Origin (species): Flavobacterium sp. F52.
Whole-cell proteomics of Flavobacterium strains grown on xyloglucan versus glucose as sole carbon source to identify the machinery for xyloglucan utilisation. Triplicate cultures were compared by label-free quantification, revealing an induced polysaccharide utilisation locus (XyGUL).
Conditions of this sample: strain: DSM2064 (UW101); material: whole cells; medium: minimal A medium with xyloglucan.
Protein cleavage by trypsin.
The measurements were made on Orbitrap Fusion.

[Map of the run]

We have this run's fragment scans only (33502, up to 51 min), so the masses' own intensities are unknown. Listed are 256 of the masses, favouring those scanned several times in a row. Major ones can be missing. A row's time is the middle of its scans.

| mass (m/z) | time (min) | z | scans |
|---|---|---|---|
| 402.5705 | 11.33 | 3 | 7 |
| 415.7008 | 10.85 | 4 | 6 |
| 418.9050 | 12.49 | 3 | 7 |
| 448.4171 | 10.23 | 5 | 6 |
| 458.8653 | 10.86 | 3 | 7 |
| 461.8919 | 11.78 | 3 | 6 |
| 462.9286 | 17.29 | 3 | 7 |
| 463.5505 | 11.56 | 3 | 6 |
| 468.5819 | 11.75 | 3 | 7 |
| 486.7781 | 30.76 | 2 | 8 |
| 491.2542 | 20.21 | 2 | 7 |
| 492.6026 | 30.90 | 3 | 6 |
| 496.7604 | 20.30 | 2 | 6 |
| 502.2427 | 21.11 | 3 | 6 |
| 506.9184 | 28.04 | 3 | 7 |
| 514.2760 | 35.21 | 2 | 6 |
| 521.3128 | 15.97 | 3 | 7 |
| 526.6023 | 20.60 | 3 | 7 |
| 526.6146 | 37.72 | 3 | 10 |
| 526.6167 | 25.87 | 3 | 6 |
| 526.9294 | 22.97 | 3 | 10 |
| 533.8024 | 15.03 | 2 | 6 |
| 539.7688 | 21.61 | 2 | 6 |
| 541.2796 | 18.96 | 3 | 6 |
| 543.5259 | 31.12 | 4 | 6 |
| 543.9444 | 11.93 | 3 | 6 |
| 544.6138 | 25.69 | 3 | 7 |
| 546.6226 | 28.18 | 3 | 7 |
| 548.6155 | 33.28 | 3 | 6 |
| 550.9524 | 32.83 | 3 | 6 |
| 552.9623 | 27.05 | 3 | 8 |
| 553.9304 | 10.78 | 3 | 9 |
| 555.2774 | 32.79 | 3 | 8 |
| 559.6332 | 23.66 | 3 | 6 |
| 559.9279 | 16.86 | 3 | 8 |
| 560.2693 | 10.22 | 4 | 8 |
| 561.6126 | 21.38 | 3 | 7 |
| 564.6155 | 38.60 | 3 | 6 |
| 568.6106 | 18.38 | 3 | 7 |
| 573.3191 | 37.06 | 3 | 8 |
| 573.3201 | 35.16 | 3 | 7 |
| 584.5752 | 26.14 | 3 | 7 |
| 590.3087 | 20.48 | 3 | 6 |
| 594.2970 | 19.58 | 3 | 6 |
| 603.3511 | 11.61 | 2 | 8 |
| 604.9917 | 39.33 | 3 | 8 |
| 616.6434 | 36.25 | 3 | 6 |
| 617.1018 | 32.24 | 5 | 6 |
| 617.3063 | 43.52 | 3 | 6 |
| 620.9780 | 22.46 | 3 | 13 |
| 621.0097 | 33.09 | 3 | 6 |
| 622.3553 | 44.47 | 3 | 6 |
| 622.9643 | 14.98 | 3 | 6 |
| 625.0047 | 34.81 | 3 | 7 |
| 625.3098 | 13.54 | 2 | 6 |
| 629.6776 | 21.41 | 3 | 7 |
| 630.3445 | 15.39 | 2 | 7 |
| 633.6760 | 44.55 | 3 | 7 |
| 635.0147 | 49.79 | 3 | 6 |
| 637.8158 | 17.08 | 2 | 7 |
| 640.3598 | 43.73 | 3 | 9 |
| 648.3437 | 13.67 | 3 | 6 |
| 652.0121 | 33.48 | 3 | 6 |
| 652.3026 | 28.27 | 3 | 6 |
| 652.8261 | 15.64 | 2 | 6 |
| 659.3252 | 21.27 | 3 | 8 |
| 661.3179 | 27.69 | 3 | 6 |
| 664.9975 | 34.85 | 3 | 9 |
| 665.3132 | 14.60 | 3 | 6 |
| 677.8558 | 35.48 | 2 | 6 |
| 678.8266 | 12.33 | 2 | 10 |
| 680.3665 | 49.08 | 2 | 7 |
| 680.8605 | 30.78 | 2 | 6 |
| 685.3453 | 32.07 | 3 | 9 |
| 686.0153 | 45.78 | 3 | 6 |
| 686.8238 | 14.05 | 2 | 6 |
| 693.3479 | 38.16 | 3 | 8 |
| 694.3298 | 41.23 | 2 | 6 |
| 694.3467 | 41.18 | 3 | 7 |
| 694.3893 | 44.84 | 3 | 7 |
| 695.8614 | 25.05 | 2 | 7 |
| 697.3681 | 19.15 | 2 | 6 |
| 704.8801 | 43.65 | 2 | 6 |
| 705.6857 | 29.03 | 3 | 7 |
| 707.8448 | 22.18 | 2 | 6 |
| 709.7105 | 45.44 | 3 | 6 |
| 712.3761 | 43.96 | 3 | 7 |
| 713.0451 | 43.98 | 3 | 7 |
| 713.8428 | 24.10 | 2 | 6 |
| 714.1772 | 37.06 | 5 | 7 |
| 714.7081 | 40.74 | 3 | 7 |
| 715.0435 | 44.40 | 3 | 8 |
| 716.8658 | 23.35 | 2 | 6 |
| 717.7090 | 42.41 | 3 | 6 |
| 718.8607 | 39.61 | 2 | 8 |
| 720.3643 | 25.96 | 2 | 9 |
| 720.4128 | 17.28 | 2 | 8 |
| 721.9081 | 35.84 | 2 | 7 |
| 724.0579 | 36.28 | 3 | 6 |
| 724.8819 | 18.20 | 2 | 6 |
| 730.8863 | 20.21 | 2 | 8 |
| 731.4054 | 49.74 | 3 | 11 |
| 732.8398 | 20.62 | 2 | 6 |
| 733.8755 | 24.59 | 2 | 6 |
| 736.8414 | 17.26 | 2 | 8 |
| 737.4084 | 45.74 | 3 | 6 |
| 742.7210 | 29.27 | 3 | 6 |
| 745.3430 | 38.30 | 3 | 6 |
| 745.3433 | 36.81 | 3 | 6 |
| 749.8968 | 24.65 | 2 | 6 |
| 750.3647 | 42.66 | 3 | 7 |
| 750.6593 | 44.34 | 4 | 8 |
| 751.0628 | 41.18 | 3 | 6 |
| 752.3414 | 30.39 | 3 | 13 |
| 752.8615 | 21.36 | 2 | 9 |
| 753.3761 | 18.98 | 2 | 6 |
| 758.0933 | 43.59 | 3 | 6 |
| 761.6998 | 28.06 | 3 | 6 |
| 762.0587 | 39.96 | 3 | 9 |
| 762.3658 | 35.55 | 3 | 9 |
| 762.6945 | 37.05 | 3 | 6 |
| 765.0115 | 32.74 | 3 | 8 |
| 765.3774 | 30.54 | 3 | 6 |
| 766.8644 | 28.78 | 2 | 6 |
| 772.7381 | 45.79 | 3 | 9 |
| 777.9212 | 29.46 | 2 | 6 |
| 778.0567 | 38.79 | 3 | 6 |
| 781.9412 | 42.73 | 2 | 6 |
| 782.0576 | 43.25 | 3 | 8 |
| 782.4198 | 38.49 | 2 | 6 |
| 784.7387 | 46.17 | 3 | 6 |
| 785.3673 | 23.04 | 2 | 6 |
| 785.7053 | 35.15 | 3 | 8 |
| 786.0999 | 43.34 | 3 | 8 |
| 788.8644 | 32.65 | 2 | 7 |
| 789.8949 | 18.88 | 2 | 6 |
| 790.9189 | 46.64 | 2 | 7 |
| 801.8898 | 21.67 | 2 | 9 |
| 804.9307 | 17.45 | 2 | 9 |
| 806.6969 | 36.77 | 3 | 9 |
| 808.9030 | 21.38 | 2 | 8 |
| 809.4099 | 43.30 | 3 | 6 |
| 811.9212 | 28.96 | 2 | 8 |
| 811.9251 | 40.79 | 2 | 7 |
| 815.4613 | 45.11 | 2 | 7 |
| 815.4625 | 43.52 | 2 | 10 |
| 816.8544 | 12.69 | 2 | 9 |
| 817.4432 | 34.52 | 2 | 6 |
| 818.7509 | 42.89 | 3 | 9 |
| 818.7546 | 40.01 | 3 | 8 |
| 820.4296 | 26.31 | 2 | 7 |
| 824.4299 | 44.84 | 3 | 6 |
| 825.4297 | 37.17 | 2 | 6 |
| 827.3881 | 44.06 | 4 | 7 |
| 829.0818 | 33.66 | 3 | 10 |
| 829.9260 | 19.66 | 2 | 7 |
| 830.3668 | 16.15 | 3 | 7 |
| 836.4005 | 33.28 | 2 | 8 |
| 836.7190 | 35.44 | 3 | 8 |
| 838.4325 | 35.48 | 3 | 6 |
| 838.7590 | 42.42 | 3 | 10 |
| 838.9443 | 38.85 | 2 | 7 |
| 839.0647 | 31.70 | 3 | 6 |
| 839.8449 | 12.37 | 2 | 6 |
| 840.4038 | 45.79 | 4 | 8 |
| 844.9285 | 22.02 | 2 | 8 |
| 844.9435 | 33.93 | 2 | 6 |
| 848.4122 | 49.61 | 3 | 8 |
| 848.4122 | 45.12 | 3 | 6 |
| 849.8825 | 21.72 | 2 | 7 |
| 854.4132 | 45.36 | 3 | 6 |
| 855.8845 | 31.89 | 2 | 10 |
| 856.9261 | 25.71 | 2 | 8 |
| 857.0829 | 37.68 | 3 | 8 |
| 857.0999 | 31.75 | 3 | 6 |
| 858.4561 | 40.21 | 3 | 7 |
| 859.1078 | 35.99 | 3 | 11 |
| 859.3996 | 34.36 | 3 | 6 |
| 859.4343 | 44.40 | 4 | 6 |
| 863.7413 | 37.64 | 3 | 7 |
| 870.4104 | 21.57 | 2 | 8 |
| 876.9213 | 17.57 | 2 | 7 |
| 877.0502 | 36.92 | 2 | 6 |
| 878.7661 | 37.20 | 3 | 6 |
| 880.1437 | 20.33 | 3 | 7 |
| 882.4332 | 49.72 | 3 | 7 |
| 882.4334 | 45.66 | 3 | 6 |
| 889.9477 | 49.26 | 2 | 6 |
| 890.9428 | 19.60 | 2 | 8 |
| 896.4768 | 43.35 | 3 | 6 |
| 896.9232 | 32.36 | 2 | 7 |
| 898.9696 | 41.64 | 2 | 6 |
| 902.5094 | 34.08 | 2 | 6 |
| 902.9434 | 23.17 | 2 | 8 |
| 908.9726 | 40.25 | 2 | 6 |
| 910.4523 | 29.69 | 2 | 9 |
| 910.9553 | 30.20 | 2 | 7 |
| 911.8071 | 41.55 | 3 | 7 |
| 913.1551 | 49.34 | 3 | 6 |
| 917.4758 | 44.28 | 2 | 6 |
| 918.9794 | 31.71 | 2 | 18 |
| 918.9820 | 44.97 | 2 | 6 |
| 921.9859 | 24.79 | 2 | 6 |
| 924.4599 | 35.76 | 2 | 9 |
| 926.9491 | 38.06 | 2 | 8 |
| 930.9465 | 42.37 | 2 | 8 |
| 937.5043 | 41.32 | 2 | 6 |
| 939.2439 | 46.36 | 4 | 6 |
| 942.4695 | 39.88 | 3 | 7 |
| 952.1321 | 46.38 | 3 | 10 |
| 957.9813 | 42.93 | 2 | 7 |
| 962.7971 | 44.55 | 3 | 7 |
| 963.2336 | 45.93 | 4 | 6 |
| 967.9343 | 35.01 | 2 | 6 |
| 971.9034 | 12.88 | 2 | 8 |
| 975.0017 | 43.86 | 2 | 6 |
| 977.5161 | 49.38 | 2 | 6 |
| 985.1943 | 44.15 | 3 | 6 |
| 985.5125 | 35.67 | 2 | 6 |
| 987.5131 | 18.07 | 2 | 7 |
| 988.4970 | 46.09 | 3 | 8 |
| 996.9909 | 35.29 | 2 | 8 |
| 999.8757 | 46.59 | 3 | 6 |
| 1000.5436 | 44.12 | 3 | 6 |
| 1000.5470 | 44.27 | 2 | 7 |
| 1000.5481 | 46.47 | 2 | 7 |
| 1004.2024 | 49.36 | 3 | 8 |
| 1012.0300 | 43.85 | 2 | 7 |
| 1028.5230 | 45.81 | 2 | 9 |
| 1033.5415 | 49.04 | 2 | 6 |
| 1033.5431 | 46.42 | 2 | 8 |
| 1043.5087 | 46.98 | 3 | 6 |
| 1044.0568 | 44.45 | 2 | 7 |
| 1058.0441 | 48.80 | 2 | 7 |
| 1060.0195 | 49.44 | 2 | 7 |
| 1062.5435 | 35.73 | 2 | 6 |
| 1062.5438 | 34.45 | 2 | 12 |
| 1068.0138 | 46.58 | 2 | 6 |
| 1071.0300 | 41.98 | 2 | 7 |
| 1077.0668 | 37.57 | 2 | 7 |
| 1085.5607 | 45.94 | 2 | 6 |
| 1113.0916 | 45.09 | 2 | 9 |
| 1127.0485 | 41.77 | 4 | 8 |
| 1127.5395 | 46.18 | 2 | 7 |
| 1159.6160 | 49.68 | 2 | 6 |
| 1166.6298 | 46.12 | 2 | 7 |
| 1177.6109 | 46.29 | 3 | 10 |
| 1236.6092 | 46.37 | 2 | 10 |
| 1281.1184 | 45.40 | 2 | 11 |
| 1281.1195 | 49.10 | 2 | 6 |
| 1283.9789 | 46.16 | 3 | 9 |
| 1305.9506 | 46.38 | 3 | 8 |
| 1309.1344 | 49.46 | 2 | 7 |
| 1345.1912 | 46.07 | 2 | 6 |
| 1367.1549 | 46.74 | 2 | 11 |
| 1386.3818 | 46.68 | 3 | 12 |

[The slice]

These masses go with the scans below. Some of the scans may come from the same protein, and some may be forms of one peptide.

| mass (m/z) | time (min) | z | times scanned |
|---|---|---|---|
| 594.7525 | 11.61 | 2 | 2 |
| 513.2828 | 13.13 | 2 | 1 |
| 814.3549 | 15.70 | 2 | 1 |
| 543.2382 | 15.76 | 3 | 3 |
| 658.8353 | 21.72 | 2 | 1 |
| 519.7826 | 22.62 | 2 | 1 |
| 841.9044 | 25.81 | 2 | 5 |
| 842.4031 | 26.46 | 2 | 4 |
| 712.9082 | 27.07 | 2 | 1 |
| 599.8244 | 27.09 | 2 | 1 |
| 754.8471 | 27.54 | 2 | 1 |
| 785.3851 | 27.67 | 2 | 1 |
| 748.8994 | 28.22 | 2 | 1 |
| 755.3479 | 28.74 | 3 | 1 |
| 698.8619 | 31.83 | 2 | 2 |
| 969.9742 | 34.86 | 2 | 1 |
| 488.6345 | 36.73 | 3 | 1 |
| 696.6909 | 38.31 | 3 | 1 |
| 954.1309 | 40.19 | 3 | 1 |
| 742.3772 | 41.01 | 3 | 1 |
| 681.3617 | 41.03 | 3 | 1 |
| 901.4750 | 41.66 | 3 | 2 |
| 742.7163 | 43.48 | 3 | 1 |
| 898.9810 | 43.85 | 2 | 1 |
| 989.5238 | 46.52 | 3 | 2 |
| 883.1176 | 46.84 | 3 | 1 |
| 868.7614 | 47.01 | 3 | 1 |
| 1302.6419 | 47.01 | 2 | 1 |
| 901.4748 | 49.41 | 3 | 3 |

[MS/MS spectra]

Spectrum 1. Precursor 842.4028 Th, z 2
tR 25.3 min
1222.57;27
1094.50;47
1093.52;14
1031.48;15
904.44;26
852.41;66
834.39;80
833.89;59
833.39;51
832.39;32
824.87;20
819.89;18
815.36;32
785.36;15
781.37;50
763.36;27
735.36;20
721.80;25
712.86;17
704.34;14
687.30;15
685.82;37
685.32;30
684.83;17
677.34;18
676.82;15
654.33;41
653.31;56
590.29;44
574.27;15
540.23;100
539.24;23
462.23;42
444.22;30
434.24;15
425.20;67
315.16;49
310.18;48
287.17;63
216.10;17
Likeliest peptide: TGGVFQNQAQIDN[+0.9840]YK (99%)
Annotated peaks:
y2 +YK 310.18
y3 +N[+0.9840] 425.20
y4 +D 540.23
y5 +I 653.31
y6 +Q 781.37
y7 +A 852.41
y9 +NQ 1094.50
y10 +Q 1222.57
y11++ +F 685.32
y13++ +GV 763.36
b3 +TGG 216.10
b4 +V 315.16
b5 +F 462.23
b6 +Q 590.29
b7 +N 704.34
b8 +Q 832.39
b10 +AQ 1031.48
y7-H2O 834.39
y9-NH3++ 539.24
b5-H2O 444.22
b7-NH3 687.30
b8-NH3 815.36
a4 287.17
a5 434.24
precursor-H2O++ 833.39
precursor-NH3++ 833.89
y11++ isotope 685.82

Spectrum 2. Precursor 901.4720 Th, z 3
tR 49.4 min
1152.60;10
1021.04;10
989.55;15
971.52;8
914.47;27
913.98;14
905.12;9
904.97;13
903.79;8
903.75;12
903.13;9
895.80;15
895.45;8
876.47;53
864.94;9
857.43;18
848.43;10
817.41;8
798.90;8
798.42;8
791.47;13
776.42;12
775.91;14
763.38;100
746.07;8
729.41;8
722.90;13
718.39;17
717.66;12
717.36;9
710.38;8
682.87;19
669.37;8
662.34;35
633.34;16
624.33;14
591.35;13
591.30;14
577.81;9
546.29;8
Likeliest peptide: SKYIVTVSTGATGVADYLLTADDITK (90%)
Annotated peaks:
y5 591.30
y6 +A 662.34
y7 +T 763.38
y8 +L 876.47
y9 +L 989.55
y10 +Y 1152.60
y15++ 798.42
b5 591.35
b7 +TV 791.47
b13++ 633.34
b14++ +V 682.87
b15++ +A 718.39
b16++ +D 775.91
b17++ +Y 857.43
b18++ +L 913.98
b20++ +LT 1021.04
y9-H2O 971.52
y13-H2O++ 710.38
b13-H2O++ 624.33
b17-H2O++ 848.43
b18-H2O++ 904.97
precursor-NH3+++ 895.80

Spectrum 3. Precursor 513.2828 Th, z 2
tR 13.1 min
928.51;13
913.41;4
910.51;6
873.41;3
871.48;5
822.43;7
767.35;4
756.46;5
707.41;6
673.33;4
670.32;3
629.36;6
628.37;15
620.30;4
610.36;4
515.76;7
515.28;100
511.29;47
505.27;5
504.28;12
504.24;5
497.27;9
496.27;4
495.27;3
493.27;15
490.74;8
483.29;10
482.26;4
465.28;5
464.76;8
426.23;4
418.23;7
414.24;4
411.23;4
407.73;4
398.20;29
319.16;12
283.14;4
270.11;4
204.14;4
Likeliest peptide: PGDKIPVDGK (99%)
Annotated peaks:
y2 +GK 204.14
y3 +D 319.16
y4 +V 418.23
y5 +P 515.28
y6 +I 628.37
y7 +K 756.46
y8 +D 871.48
y9 +G 928.51
y9++ 464.76
b3 +PGD 270.11
b4 +K 398.20
b5 +I 511.29
b7 +PV 707.41
b8 +D 822.43
y5-H2O 497.27
y6-H2O 610.36
y9-H2O 910.51
b5-H2O 493.27
a5 483.29
precursor-H2O++ 504.28
int. GDKI 414.24

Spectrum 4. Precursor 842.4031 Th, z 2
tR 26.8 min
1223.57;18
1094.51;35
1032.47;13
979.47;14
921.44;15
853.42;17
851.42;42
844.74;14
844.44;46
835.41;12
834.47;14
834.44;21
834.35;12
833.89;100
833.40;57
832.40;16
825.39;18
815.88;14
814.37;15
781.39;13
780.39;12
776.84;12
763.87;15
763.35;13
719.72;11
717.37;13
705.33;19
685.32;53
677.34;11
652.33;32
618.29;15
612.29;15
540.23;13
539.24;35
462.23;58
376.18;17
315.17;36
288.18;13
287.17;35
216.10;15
The same precursor as scan 1. A modification may sit on another residue here, which would move the fragments between the two sites. Shared peaks include scan 1's b4, b5, y9, y11++ and y13++.
Likeliest peptide: TGGVFQN[+0.9840]QAQIDNYK (98%)
Annotated peaks:
y4 539.24
y5 +I 652.33
y6 +Q 780.39
y7 +A 851.42
y8 +Q 979.47
y9 +N[+0.9840] 1094.51
y11++ +FQ 685.32
y13++ +GV 763.35
b4 315.17
b5 +F 462.23
b7 +QN[+0.9840] 705.33
b10 +QAQ 1032.47
a4 287.17
precursor-H2O++ 833.40
precursor-NH3++ 833.89

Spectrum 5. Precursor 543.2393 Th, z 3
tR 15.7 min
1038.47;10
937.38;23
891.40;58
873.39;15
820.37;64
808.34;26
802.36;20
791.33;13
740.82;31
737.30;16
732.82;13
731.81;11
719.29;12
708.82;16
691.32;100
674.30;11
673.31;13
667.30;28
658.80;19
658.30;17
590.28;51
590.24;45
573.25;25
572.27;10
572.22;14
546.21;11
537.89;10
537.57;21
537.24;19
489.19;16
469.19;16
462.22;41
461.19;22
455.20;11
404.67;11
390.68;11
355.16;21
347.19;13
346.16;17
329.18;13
Likeliest peptide: FM[+15.9949]GHTFAETQDEAK (99%)
Annotated peaks:
y3 +EAK 347.19
y4 +D 462.22
y5 +Q 590.28
y6 +T 691.32
y7 +E 820.37
y8 +A 891.40
y9 +F 1038.47
y12++ +GHT 667.30
y13++ +M[+15.9949] 740.82
b4 489.19
b5 +T 590.24
b6 +F 737.30
b7 +A 808.34
b7++ 404.67
b8 +E 937.38
b8++ 469.19
y3-H2O 329.18
y5-H2O 572.27
y5-NH3 573.25
y6-H2O 673.31
y6-NH3 674.30
y7-H2O 802.36
y8-H2O 873.39
y12-H2O++ 658.30
y13-CH4SO++ 708.82
y13-H2O++ 731.81
b5-H2O 572.22
b6-H2O 719.29
a4 461.19
precursor-H2O+++ 537.24
precursor-H2O+++ isotope 537.57
y12-H2O++ isotope 658.80

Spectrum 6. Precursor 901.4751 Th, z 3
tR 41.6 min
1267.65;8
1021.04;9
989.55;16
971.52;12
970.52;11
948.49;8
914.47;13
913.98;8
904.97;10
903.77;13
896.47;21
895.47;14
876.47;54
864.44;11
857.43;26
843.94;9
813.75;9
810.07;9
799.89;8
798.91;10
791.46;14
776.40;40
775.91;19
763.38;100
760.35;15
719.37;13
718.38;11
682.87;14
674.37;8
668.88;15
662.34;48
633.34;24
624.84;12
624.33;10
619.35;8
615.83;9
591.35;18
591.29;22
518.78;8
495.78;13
The same precursor as scan 2, but 8 min earlier. The peaks in common include scan 2's b17++, b18++, b20++, y5, y6, y7, y8 and y9.
Likeliest peptide: SKYIVTVSTGATGVADYLLTADDITK (90%)
Annotated peaks:
y5 591.29
y6 +A 662.34
y7 +T 763.38
y8 +L 876.47
y9 +L 989.55
y11 +DY 1267.65
y13++ +VA 719.37
b5 591.35
b7 +TV 791.46
b10++ +STG 518.78
b13++ +ATG 633.34
b14++ +V 682.87
b15++ +A 718.38
b16++ +D 775.91
b17++ +Y 857.43
b18++ +L 913.98
b19++ +L 970.52
b20++ +T 1021.04
b13-H2O++ 624.33
b14-NH3++ 674.37
b18-H2O++ 904.97
precursor-H2O+++ 895.47
b13-H2O++ isotope 624.84

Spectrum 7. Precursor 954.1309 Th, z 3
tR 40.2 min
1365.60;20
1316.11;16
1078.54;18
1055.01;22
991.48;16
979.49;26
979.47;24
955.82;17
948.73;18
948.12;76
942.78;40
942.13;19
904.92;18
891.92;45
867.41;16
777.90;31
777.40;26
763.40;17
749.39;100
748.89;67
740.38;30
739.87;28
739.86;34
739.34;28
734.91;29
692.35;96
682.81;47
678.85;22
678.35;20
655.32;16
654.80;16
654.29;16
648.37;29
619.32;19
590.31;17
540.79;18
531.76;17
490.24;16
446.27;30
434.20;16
Likeliest peptide: no reliable match

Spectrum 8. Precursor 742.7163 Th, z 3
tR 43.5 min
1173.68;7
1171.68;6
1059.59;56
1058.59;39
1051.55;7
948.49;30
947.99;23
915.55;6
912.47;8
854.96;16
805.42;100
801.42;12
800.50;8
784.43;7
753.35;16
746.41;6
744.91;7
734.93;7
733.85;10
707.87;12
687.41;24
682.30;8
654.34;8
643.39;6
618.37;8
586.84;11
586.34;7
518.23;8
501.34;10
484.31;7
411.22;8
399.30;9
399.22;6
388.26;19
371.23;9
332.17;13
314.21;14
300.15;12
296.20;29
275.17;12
Likeliest peptide: SMIADVPVVDIDAVFESYKK (90%)
Annotated peaks:
y5 654.34
y6 +F 801.42
y14++ 805.42
y15++ +V 854.96
y17++ +AD 947.99
b5 518.23
b9 912.47
int. IAD 300.15
int. IADV 399.22
int. DVPV 411.22
y17++ isotope 948.49
Likely co-fragmented peptide: ISLIGSNLWIIQK (2+, m/z 742.94): b3 314.21, y3 388.26, b5 484.31, y4 501.34, y5 687.41, y6 800.50, y9 1058.59, y10 1171.68

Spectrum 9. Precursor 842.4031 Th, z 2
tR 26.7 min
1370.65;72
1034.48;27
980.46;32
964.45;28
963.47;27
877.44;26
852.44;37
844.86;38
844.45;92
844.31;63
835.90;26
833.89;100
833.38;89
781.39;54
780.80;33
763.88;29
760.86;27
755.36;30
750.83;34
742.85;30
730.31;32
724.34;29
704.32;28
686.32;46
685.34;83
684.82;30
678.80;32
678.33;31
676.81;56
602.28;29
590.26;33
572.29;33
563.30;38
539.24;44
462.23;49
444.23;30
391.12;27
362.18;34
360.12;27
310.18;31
Likeliest peptide: no reliable match

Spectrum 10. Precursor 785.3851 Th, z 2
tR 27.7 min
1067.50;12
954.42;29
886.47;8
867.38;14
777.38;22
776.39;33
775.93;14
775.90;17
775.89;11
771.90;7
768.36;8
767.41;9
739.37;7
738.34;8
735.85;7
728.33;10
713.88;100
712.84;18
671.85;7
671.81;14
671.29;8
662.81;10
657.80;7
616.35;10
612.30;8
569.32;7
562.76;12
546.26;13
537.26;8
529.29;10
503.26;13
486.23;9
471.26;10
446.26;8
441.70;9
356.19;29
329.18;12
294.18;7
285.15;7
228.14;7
Likeliest peptide: VQQFISENSFENK (90%)
Protein: DNA polymerase III subunit epsilon (NU08_4477, A0A444VSR2, Flavobacterium anhuiense)
Annotated peaks:
y4 537.26
y6 +NS 738.34
y7 +E 867.38
y8 +S 954.42
y9 +I 1067.50
y11++ +QF 671.81
y12++ +Q 735.85
b3 +VQQ 356.19
b4 +F 503.26
b5 +I 616.35
y11-H2O++ 662.81
b4-NH3 486.23
precursor-H2O++ 776.39

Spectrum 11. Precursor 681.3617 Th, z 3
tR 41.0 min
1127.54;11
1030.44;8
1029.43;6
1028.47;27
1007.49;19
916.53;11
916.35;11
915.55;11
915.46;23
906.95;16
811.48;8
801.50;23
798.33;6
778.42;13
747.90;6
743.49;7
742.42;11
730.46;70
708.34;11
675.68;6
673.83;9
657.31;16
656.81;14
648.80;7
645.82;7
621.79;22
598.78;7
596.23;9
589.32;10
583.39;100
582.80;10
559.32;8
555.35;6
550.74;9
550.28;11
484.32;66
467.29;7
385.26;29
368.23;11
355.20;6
Likeliest peptide: LVIDDHDYGVNAFVVPLR (90%)
Annotated peaks:
y3 +PLR 385.26
y4 +V 484.32
y5 +V 583.39
y6 +F 730.46
y7 +A 801.50
y8 +N 915.55
y16++ 915.46
b9 1028.47
b10 +V 1127.54
b12++ +NA 656.81
y3-NH3 368.23
y4-NH3 467.29
y16-NH3++ 906.95
b12++ isotope 657.31

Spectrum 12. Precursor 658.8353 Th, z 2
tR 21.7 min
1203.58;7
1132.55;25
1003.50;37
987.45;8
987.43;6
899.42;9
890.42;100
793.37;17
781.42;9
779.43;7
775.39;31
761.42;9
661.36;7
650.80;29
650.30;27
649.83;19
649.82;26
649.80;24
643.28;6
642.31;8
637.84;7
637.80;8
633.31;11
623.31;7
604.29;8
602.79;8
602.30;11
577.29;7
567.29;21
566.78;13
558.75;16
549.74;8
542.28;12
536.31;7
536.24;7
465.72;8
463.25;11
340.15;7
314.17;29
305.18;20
Likeliest peptide: LAELDDQNISAK (99%)
Annotated peaks:
y3 +SAK 305.18
y7 775.39
y8 +D 890.42
y9 +L 1003.50
y10 +E 1132.55
y10++ 566.78
y11 +A 1203.58
y11++ 602.30
b3 +LAE 314.17
b5 +LD 542.28
b8 +DQN 899.42
precursor-H2O++ 649.83

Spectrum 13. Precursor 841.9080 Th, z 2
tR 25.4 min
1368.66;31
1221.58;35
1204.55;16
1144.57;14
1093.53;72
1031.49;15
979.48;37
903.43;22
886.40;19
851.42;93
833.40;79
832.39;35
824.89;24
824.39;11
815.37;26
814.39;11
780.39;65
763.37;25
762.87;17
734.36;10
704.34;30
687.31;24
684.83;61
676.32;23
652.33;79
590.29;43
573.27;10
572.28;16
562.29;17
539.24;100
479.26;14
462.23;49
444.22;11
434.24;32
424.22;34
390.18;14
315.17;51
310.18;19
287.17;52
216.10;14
Relative to scan 1, the neutral mass is about 0.99 Da lighter. Recurring here: scan 1's b3, b4, b5, b6, b7, b8, b10 and y2. Shifted by that mass: that scan's y3 to 424.22, y4 to 539.24, y5 to 652.33, y6 to 780.39, y7 to 851.42.
Likeliest peptide: TGGVFQNQAQIDNYK (99%)
Annotated peaks:
y2 +YK 310.18
y3 +N 424.22
y4 +D 539.24
y5 +I 652.33
y6 +Q 780.39
y7 +A 851.42
y8 +Q 979.48
y9 +N 1093.53
y10 +Q 1221.58
y11 +F 1368.66
y11++ 684.83
y12++ +V 734.36
y13++ +G 762.87
b3 +TGG 216.10
b4 +V 315.17
b5 +F 462.23
b6 +Q 590.29
b7 +N 704.34
b8 +Q 832.39
b9 +A 903.43
b10 +Q 1031.49
b11 +I 1144.57
y10-NH3 1204.55
y11-NH3++ 676.32
b5-H2O 444.22
b6-H2O 572.28
b6-NH3 573.27
b7-NH3 687.31
b8-H2O 814.39
b8-NH3 815.37
b9-NH3 886.40
a4 287.17
a5 434.24
a6 562.29
precursor-NH3++ 833.40
int. FQN 390.18
y13++ isotope 763.37

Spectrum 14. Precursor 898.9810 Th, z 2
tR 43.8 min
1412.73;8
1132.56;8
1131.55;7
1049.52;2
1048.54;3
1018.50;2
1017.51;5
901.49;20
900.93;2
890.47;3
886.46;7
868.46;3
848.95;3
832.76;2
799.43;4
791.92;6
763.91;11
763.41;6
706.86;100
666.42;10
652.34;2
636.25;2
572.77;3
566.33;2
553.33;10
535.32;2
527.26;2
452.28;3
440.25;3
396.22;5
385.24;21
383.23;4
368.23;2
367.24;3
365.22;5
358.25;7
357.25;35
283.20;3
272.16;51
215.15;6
Likeliest peptide: TIGLPAINMSSSFIFAK (99%)
Protein: Transcriptional regulatory protein SrrA (srrA_1, A0AAC9GJR4, Flavobacterium anhuiense)
Annotated peaks:
y3 +FAK 365.22
y7 799.43
y8 +S 886.46
y9 +M 1017.51
y10 +N 1131.55
y13 +PAI 1412.73
y13++ 706.86
y14++ +L 763.41
y15++ +G 791.92
b3 +TIG 272.16
b4 +L 385.24
b6 +PA 553.33
b7 +I 666.42
b4-H2O 367.24
b6-H2O 535.32
a4 357.25
precursor-NH3++ 890.47
int. PAIN 396.22
int. PAINM 527.26
y14++ isotope 763.91
y10 isotope 1132.56

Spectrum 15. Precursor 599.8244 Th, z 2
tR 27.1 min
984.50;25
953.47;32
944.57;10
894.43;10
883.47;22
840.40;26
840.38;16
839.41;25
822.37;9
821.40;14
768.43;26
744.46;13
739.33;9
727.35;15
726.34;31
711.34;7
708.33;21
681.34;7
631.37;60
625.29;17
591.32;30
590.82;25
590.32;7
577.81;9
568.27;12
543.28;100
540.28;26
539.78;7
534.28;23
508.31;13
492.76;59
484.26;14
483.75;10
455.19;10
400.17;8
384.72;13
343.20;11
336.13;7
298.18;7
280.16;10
Likeliest peptide: LTTDHGTINVK (99%)
Protein: Transcriptional regulatory protein SrrA (srrA_1, A0AAC9GJR4, Flavobacterium anhuiense)
Annotated peaks:
y6 631.37
y7 +H 768.43
y7++ 384.72
y8 +D 883.47
y9 +T 984.50
y9++ 492.76
y10++ +T 543.28
b5 568.27
b6 +G 625.29
b7 +T 726.34
b8 +I 839.41
b9 +N 953.47
y3-NH3 343.20
y9-H2O++ 483.75
y10-H2O++ 534.28
b3-H2O 298.18
b7-H2O 708.33
b8-H2O 821.40
a5 540.28
precursor-H2O++ 590.82
precursor-NH3++ 591.32
int. TTDH 455.19

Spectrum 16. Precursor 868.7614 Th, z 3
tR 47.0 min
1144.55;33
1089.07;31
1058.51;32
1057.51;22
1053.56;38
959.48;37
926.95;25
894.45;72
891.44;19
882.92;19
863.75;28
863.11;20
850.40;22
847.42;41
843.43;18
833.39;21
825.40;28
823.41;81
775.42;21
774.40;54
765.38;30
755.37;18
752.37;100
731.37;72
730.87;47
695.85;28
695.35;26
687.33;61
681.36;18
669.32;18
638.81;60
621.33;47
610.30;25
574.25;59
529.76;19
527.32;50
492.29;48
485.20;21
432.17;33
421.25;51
Likeliest peptide: NSETAALYQQLGLASYAAMEAFVR (99%)
Annotated peaks:
y3 +FVR 421.25
y4 +A 492.29
y5 +E 621.33
y6 +M 752.37
y7 +A 823.41
y8 +A 894.45
y9 +Y 1057.51
y10 +S 1144.55
y17++ 959.48
b4 432.17
b6 +AA 574.25
b7 +L 687.33
b8 +Y 850.40
b5-H2O 485.20
b7-H2O 669.32

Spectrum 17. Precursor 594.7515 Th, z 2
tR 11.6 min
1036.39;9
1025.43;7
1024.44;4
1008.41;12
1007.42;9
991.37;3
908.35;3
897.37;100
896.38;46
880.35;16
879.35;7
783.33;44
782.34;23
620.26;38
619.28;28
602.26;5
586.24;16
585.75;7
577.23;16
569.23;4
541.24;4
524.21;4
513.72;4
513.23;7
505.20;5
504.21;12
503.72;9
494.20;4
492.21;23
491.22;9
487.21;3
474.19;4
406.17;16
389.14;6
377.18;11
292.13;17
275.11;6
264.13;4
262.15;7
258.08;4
Likeliest peptide: YQNYQ[+0.9840]NDSR (50%); else YQNYQN[+0.9840]DSR (40%); else YQNYQNDSR isolated at M+1 (5%)
Annotated peaks (top candidate):
y2 +SR 262.15
y3 +D 377.18
y4 +N 491.22
y5 +Q[+0.9840] 620.26
y6 +Y 783.33
y7 +N 897.37
y8 +Q 1025.43
b2 +YQ 292.13
b3 +N 406.17
b4 +Y 569.23
y4-NH3 474.19
y5-H2O 602.26
y7-H2O 879.35
y7-NH3 880.35
y8-H2O 1007.42
y8-NH3 1008.41
y8-H2O++ 504.21
b3-NH3 389.14
a2 264.13
a4 541.24
precursor-H2O++ 585.75
precursor-NH3++ 586.24

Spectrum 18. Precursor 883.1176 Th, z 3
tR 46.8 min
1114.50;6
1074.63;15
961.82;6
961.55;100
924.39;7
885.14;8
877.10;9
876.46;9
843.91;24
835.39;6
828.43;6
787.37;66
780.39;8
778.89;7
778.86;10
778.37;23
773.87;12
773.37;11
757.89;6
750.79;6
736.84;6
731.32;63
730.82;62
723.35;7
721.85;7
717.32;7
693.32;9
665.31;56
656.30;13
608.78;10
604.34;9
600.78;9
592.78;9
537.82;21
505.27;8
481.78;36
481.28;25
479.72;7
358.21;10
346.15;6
Likeliest peptide: NTYQHGGISLEEMIIPFLVFNPK (90%)
Protein: Transcriptional regulatory protein SrrA (srrA_1, A0AAC9GJR4, Flavobacterium anhuiense)
Annotated peaks:
y3 +NPK 358.21
y4 +F 505.27
y5 +V 604.34
y8 +PFL 961.55
y8++ 481.28
y9 +I 1074.63
y9++ 537.82
b11++ 600.78
b12++ +E 665.31
b13++ +M 730.82
b14++ +I 787.37
b15++ +I 843.91
b12-H2O++ 656.30
b14-H2O++ 778.37
b14-NH3++ 778.86
b15-NH3++ 835.39
b13++ isotope 731.32

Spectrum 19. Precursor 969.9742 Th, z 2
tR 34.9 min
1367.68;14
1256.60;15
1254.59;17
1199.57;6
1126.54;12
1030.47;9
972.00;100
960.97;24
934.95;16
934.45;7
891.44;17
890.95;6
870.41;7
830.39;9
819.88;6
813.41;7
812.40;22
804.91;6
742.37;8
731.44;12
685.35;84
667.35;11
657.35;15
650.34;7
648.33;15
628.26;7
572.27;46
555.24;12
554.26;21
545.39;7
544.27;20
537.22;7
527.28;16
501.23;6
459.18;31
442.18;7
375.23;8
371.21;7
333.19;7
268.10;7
Likeliest peptide: ASNGQIIGASEVYESVSAR isolated at M+1 (85%)
Annotated peaks:
y3 +SAR 333.19
y6 +ESV 648.33
y10 1126.54
y12 +GA 1254.59
y13 +I 1367.68
y15++ +QI 804.91
b6-NH3 554.26
precursor-NH3++ 960.97

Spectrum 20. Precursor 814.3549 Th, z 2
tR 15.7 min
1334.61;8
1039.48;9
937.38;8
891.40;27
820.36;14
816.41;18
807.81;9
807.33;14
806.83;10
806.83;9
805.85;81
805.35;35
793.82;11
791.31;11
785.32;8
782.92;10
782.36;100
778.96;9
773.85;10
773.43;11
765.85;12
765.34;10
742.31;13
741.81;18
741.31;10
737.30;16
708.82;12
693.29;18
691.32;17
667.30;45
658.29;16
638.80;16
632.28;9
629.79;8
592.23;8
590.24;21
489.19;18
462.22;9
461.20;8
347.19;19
The same neutral mass as scan 5, at another charge and at about the same time. Shared peaks include scan 5's b6, b8, y3, y4, y6, y7, y8 and y12++.
Likeliest peptide: FM[+15.9949]GHTFAETQDEAK (99%)
Annotated peaks:
y3 +EAK 347.19
y4 +D 462.22
y6 +TQ 691.32
y7 +E 820.36
y8 +A 891.40
y11++ +HTF 638.80
y12++ +G 667.30
b4 489.19
b5 +T 590.24
b6 +F 737.30
b8 +AE 937.38
b13++ 741.31
y11-H2O++ 629.79
y12-H2O++ 658.29
a4 461.20
precursor-CH4SO++ 782.36
precursor-H2O++ 805.35
precursor-NH3++ 805.85
b13++ isotope 741.81

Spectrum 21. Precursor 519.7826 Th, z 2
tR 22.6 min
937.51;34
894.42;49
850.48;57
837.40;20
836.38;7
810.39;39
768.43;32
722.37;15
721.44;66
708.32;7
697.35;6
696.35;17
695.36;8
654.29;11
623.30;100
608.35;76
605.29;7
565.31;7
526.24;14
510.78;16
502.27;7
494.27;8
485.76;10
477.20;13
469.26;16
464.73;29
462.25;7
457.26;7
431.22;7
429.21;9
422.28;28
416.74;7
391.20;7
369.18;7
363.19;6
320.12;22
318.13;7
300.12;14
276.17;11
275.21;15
Likeliest peptide: TSEIWFKK (99%)
Annotated peaks:
y2 +KK 275.21
y3 +F 422.28
y4 +W 608.35
y5 +I 721.44
y6 +E 850.48
y7 +S 937.51
y7++ 469.26
b3 +TSE 318.13
b4 +I 431.22
y6-H2O++ 416.74
b3-H2O 300.12
precursor-H2O++ 510.78
int. FK 276.17
int. EIW 429.21
int. WFK 462.25

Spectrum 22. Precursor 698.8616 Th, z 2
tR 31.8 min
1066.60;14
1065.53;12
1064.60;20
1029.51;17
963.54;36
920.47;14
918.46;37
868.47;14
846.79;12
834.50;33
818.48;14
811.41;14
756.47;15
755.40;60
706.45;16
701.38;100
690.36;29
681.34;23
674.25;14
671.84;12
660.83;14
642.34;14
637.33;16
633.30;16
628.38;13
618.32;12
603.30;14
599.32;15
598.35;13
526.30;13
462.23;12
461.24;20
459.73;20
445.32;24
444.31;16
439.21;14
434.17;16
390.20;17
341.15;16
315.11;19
Likeliest peptide: SNMTEQYVLLAK (90%)
Protein: adenosine deaminase (SAMN02927916_1190, A0ABY0LFR3, Flavobacterium anhuiense)
Annotated peaks:
y4 444.31
y6 +YV 706.45
y7 +Q 834.50
y8 +E 963.54
y9 +T 1064.60
b4 434.17
b3-H2O 315.11
b6-NH3 674.25

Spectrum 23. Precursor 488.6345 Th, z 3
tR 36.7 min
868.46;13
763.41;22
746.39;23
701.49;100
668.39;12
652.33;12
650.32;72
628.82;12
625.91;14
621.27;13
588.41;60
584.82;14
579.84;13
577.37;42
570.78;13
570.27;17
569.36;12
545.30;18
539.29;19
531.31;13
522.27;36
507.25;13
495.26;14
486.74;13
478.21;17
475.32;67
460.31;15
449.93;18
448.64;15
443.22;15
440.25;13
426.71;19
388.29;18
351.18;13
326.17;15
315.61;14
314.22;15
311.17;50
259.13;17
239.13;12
Likeliest peptide: PVNPNQILLSLKK (99%)
Protein: Transcriptional regulatory protein SrrA (srrA_1, A0AAC9GJR4, Flavobacterium anhuiense)
Annotated peaks:
y3 +LKK 388.29
y4 +S 475.32
y5 +L 588.41
y6 +L 701.49
y10++ 577.37
b3 +PVN 311.17
b5 +PN 522.27
b6 +Q 650.32
b7 +I 763.41
b7-NH3 746.39

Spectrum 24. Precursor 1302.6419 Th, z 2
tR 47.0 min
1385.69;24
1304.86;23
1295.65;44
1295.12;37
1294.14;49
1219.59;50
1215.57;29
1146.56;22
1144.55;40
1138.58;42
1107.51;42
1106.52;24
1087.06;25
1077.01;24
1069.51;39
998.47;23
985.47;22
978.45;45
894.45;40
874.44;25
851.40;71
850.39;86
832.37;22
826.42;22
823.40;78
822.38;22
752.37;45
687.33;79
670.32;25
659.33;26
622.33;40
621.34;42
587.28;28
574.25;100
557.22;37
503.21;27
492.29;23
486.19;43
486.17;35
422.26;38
Same neutral mass as scan 16, in a different charge state and at about the same time. Recurring here: scan 16's b7, b8, y4, y5, y6, y7, y8 and y10.
Likeliest peptide: NSETAALYQQLGLASYAAMEAFVR (99%)
Annotated peaks:
y4 492.29
y5 +E 621.34
y6 +M 752.37
y7 +A 823.40
y8 +A 894.45
y10 +SY 1144.55
y11 +A 1215.57
y13 +GL 1385.69
y20++ 1087.06
b5 503.21
b6 +A 574.25
b7 +L 687.33
b8 +Y 850.39
b9 +Q 978.45
b10 +Q 1106.52
b11 +L 1219.59
b5-NH3 486.19
b6-NH3 557.22
b8-H2O 832.37
a7 659.33
precursor-NH3++ 1294.14

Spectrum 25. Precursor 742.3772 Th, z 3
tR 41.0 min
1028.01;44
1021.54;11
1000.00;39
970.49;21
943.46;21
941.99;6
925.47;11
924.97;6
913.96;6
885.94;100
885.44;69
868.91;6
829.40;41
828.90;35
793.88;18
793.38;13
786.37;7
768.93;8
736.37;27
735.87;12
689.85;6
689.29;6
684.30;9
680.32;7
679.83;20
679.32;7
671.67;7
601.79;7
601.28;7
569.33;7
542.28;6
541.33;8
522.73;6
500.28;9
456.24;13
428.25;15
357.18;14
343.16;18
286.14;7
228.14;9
Likeliest peptide: AVDGILADLGVSSHQFDVPER (99%)
Protein: Ribosomal RNA small subunit methyltransferase H (rsmH, A0ABY0M789, Flavobacterium anhuiense)
Annotated peaks:
y4 500.28
y10++ 601.28
y12++ +GV 679.32
y13++ +L 735.87
y14++ +D 793.38
y15++ +A 828.90
y16++ +L 885.44
y17++ +I 941.99
y18++ +G 970.49
y19++ +D 1028.01
b3 +AVD 286.14
b4 +G 343.16
b5 +I 456.24
b6 +L 569.33
a5 428.25
a6 541.33
precursor-H2O+++ 736.37
int. ADLG 357.18
y10++ isotope 601.79
y14++ isotope 793.88
y15++ isotope 829.40
y16++ isotope 885.94

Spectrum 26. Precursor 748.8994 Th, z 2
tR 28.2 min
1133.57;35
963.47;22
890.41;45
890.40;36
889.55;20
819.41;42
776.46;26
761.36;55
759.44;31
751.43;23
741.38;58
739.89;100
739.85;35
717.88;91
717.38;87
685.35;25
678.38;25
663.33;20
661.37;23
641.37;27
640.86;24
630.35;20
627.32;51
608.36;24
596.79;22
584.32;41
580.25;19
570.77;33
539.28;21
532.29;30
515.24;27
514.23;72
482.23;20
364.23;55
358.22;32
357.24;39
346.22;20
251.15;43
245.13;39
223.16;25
Likeliest peptide: HLINSLSEEDLVK (90%)
Annotated peaks:
y7 819.41
y10 +NSL 1133.57
b2 +HL 251.15
b3 +I 364.23
b6 +NSL 678.38
b3-H2O 346.22
b6-NH3 661.37
a2 223.16
precursor-H2O++ 739.89
Likely co-fragmented peptide: MLILHENDLM[+15.9949]PR (2+, m/z 749.38): b2 245.13, b3 358.22, y4 532.29, b5 608.36, y6 761.36, y7 890.40

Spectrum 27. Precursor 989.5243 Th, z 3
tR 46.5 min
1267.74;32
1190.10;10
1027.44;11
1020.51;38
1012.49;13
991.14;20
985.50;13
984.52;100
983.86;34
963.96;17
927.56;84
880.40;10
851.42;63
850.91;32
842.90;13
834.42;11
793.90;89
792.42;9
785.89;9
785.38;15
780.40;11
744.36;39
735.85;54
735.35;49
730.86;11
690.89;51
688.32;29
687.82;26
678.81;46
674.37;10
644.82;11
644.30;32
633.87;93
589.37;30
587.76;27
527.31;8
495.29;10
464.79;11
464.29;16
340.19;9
Likeliest peptide: FDGHEVVDQFISLVNPEIPIQPFVVK (90%)
Protein: DNA polymerase III subunit epsilon (NU08_4477, A0A444VSR2, Flavobacterium anhuiense)
Annotated peaks:
y5 589.37
y8 +PIQ 927.56
y8++ 464.29
y11++ +PEI 633.87
y12++ +N 690.89
b9 1027.44
b10++ +F 587.76
b11++ +I 644.30
b12++ +S 687.82
b13++ +L 744.36
b14++ +V 793.90
b15++ +N 850.91
b17++ +PE 963.96
b18++ +I 1020.51
b12-H2O++ 678.81
b13-H2O++ 735.35
b13-NH3++ 735.85
b14-NH3++ 785.38
precursor-NH3+++ 983.86
b15++ isotope 851.42

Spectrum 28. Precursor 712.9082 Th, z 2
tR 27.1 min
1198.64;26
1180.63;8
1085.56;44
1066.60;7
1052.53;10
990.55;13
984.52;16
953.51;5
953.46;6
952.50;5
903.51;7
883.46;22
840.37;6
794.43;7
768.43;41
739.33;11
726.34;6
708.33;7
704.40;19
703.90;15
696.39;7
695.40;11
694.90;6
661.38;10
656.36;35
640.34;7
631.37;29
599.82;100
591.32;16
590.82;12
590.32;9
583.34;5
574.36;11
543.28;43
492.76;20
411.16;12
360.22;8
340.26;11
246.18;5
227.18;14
Relative to scan 15, the neutral mass is about 226.17 Da heavier. Recurring here: that scan's y6, y7, y8, y9, y9++ and y10++. Shifted by that mass: that scan's b5 to 794.43 (b7 here), b7 to 952.50 (b9 here).
Likeliest peptide: LILTTDHGTINVK (99%)
Protein: Transcriptional regulatory protein SrrA (srrA_1, A0AAC9GJR4, Flavobacterium anhuiense)
Annotated peaks:
y2 +VK 246.18
y3 +N 360.22
y5 +TI 574.36
y6 +G 631.37
y7 +H 768.43
y8 +D 883.46
y9 +T 984.52
y9++ 492.76
y10 +T 1085.56
y10++ 543.28
y11 +L 1198.64
y11++ 599.82
y12++ +I 656.36
b2 +LI 227.18
b3 +L 340.26
b7 794.43
b9 +GT 952.50
b11++ +IN 590.32
y11-H2O 1180.63
y11-H2O++ 590.82
y11-NH3++ 591.32
precursor-H2O++ 703.90
precursor-NH3++ 704.40
b9 isotope 953.51

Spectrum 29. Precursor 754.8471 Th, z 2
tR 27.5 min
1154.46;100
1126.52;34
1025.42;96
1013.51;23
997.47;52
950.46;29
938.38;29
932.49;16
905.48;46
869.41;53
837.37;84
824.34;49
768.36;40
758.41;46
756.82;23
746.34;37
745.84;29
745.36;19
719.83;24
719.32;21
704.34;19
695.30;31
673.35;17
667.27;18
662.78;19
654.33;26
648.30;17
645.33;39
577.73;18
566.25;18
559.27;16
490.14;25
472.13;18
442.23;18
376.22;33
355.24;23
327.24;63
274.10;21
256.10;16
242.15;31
Likeliest peptide: ALGIESNEEDEFR (99%)
Protein: Methionine aminopeptidase (map, A0ABY0M3M3, Flavobacterium anhuiense)
Annotated peaks:
y4 566.25
y5 +E 695.30
y6 +E 824.34
y7 +N 938.38
y8 +S 1025.42
y9 +E 1154.46
y9++ 577.73
y11++ +GI 662.78
y12++ +L 719.32
b3 +ALG 242.15
b4 +I 355.24
a4 327.24
precursor-H2O++ 745.84
precursor-NH3++ 746.34
y12++ isotope 719.83
Likely co-fragmented peptide: SGDDDLFINQAANK (2+, m/z 754.35): b5 490.14, y6 645.33, y7 758.41, y8 905.48

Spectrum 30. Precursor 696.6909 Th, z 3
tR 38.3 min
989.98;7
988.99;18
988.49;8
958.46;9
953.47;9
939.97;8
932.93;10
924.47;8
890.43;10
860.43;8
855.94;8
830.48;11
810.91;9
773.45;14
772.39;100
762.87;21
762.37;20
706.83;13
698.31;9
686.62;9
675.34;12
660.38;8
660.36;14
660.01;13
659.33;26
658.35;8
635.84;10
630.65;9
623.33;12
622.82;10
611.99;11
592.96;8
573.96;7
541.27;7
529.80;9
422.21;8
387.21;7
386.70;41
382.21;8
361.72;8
Likeliest peptide: not identified

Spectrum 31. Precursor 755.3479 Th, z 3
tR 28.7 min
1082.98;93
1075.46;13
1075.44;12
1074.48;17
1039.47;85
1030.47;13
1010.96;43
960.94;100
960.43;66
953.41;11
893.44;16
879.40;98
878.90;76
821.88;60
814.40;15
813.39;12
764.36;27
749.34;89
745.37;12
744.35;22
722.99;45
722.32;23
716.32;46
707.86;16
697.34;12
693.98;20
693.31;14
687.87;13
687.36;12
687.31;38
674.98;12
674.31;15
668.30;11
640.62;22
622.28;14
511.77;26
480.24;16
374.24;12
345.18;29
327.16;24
Likeliest peptide: VSGTYNN[+0.9840]DEYVKFNEELNK (90%)
Annotated peaks:
y3 +LNK 374.24
y7 893.44
y12++ 764.36
y13++ +N[+0.9840] 821.88
y14++ +N 878.90
y15++ +Y 960.43
y16++ +T 1010.96
y16+++ 674.31
y17++ +G 1039.47
y17+++ 693.31
y18++ +S 1082.98
y18+++ 722.32
b4 345.18
b6 +YN 622.28
y17-H2O++ 1030.47
b4-H2O 327.16
precursor-H2O+++ 749.34
y14++ isotope 879.40
y15++ isotope 960.94

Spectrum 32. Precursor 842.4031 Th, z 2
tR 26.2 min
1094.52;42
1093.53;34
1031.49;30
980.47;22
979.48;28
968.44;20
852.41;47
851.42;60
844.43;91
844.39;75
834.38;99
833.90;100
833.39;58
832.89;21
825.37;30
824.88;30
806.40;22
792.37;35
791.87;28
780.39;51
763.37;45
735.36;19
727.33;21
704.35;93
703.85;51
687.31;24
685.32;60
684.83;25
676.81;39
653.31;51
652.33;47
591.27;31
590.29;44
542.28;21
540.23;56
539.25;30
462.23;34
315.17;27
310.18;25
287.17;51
Likeliest peptide: TGGVFQNQAQIDN[+0.9840]YK (45%); else TGGVFQN[+0.9840]QAQIDNYK (30%); else TGGVFQ[+0.9840]NQAQIDNYK (10%); else TGGVFQNQ[+0.9840]AQIDNYK (10%)
Annotated peaks (top candidate):
y4 540.23
y5 +I 653.31
y7 +AQ 852.41
y8 +Q 980.47
y9 +N 1094.52
y11++ +FQ 685.32
y13++ +GV 763.37
y14++ +G 791.87
b4 315.17
b5 +F 462.23
b6 +Q 590.29
b10 1031.49
y9-NH3++ 539.25
y11-NH3++ 676.81
b7-NH3 687.31
a4 287.17
precursor-H2O++ 833.39
precursor-NH3++ 833.90

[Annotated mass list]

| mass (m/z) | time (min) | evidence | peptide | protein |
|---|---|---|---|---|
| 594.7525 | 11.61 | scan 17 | YQNYQ[+0.9840]NDSR (modification uncertain) | - |
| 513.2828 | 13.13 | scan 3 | PGDKIPVDGK | - |
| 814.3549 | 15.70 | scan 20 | FM[+15.9949]GHTFAETQDEAK | - |
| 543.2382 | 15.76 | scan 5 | FM[+15.9949]GHTFAETQDEAK | - |
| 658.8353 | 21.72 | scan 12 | LAELDDQNISAK | - |
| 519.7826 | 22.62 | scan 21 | TSEIWFKK | - |
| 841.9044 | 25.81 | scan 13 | TGGVFQNQAQIDNYK | - |
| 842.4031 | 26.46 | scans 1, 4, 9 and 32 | TGGVFQNQAQIDN[+0.9840]YK | - |
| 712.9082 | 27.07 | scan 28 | LILTTDHGTINVK | Transcriptional regulatory protein SrrA (A0AAC9GJR4) |
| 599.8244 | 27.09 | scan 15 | LTTDHGTINVK | Transcriptional regulatory protein SrrA (A0AAC9GJR4) |
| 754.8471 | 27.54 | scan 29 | ALGIESNEEDEFR | map |
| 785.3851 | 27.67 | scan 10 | VQQFISENSFENK | DNA polymerase III subunit epsilon (A0A444VSR2) |
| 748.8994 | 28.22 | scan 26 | HLINSLSEEDLVK | - |
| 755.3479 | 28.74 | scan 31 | VSGTYNN[+0.9840]DEYVKFNEELNK | - |
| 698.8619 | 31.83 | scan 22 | SNMTEQYVLLAK | adenosine deaminase (A0ABY0LFR3) |
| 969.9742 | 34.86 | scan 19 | ASNGQIIGASEVYESVSAR isolated at M+1 | - |
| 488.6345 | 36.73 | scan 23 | PVNPNQILLSLKK | Transcriptional regulatory protein SrrA (A0AAC9GJR4) |
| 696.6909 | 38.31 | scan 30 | unknown | - |
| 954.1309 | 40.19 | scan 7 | unknown | - |
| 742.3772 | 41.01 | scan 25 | AVDGILADLGVSSHQFDVPER | rsmH |
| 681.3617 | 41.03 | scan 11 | LVIDDHDYGVNAFVVPLR | - |
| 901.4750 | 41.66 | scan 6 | SKYIVTVSTGATGVADYLLTADDITK | - |
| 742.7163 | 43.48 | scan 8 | SMIADVPVVDIDAVFESYKK | - |
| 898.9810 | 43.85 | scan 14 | TIGLPAINMSSSFIFAK | Transcriptional regulatory protein SrrA (A0AAC9GJR4) |
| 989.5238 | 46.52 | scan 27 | FDGHEVVDQFISLVNPEIPIQPFVVK | DNA polymerase III subunit epsilon (A0A444VSR2) |
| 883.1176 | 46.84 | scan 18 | NTYQHGGISLEEMIIPFLVFNPK | Transcriptional regulatory protein SrrA (A0AAC9GJR4) |
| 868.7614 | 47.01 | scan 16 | NSETAALYQQLGLASYAAMEAFVR | - |
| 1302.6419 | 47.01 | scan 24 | NSETAALYQQLGLASYAAMEAFVR | - |
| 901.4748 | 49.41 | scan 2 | SKYIVTVSTGATGVADYLLTADDITK | - |

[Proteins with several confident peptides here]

- Scans 10 and 27: 2 peptides of DNA polymerase III subunit epsilon (NU08_4477, A0A444VSR2, Flavobacterium anhuiense). These scans cover residues 27-52 and 367-379 of its 453 residues.
- Scans 14, 15, 18, 23 and 28: 5 peptides of Transcriptional regulatory protein SrrA (srrA_1, A0AAC9GJR4, Flavobacterium anhuiense). These scans cover residues 105-117, 409-421, 459-475 and 495-517 of its 517 residues.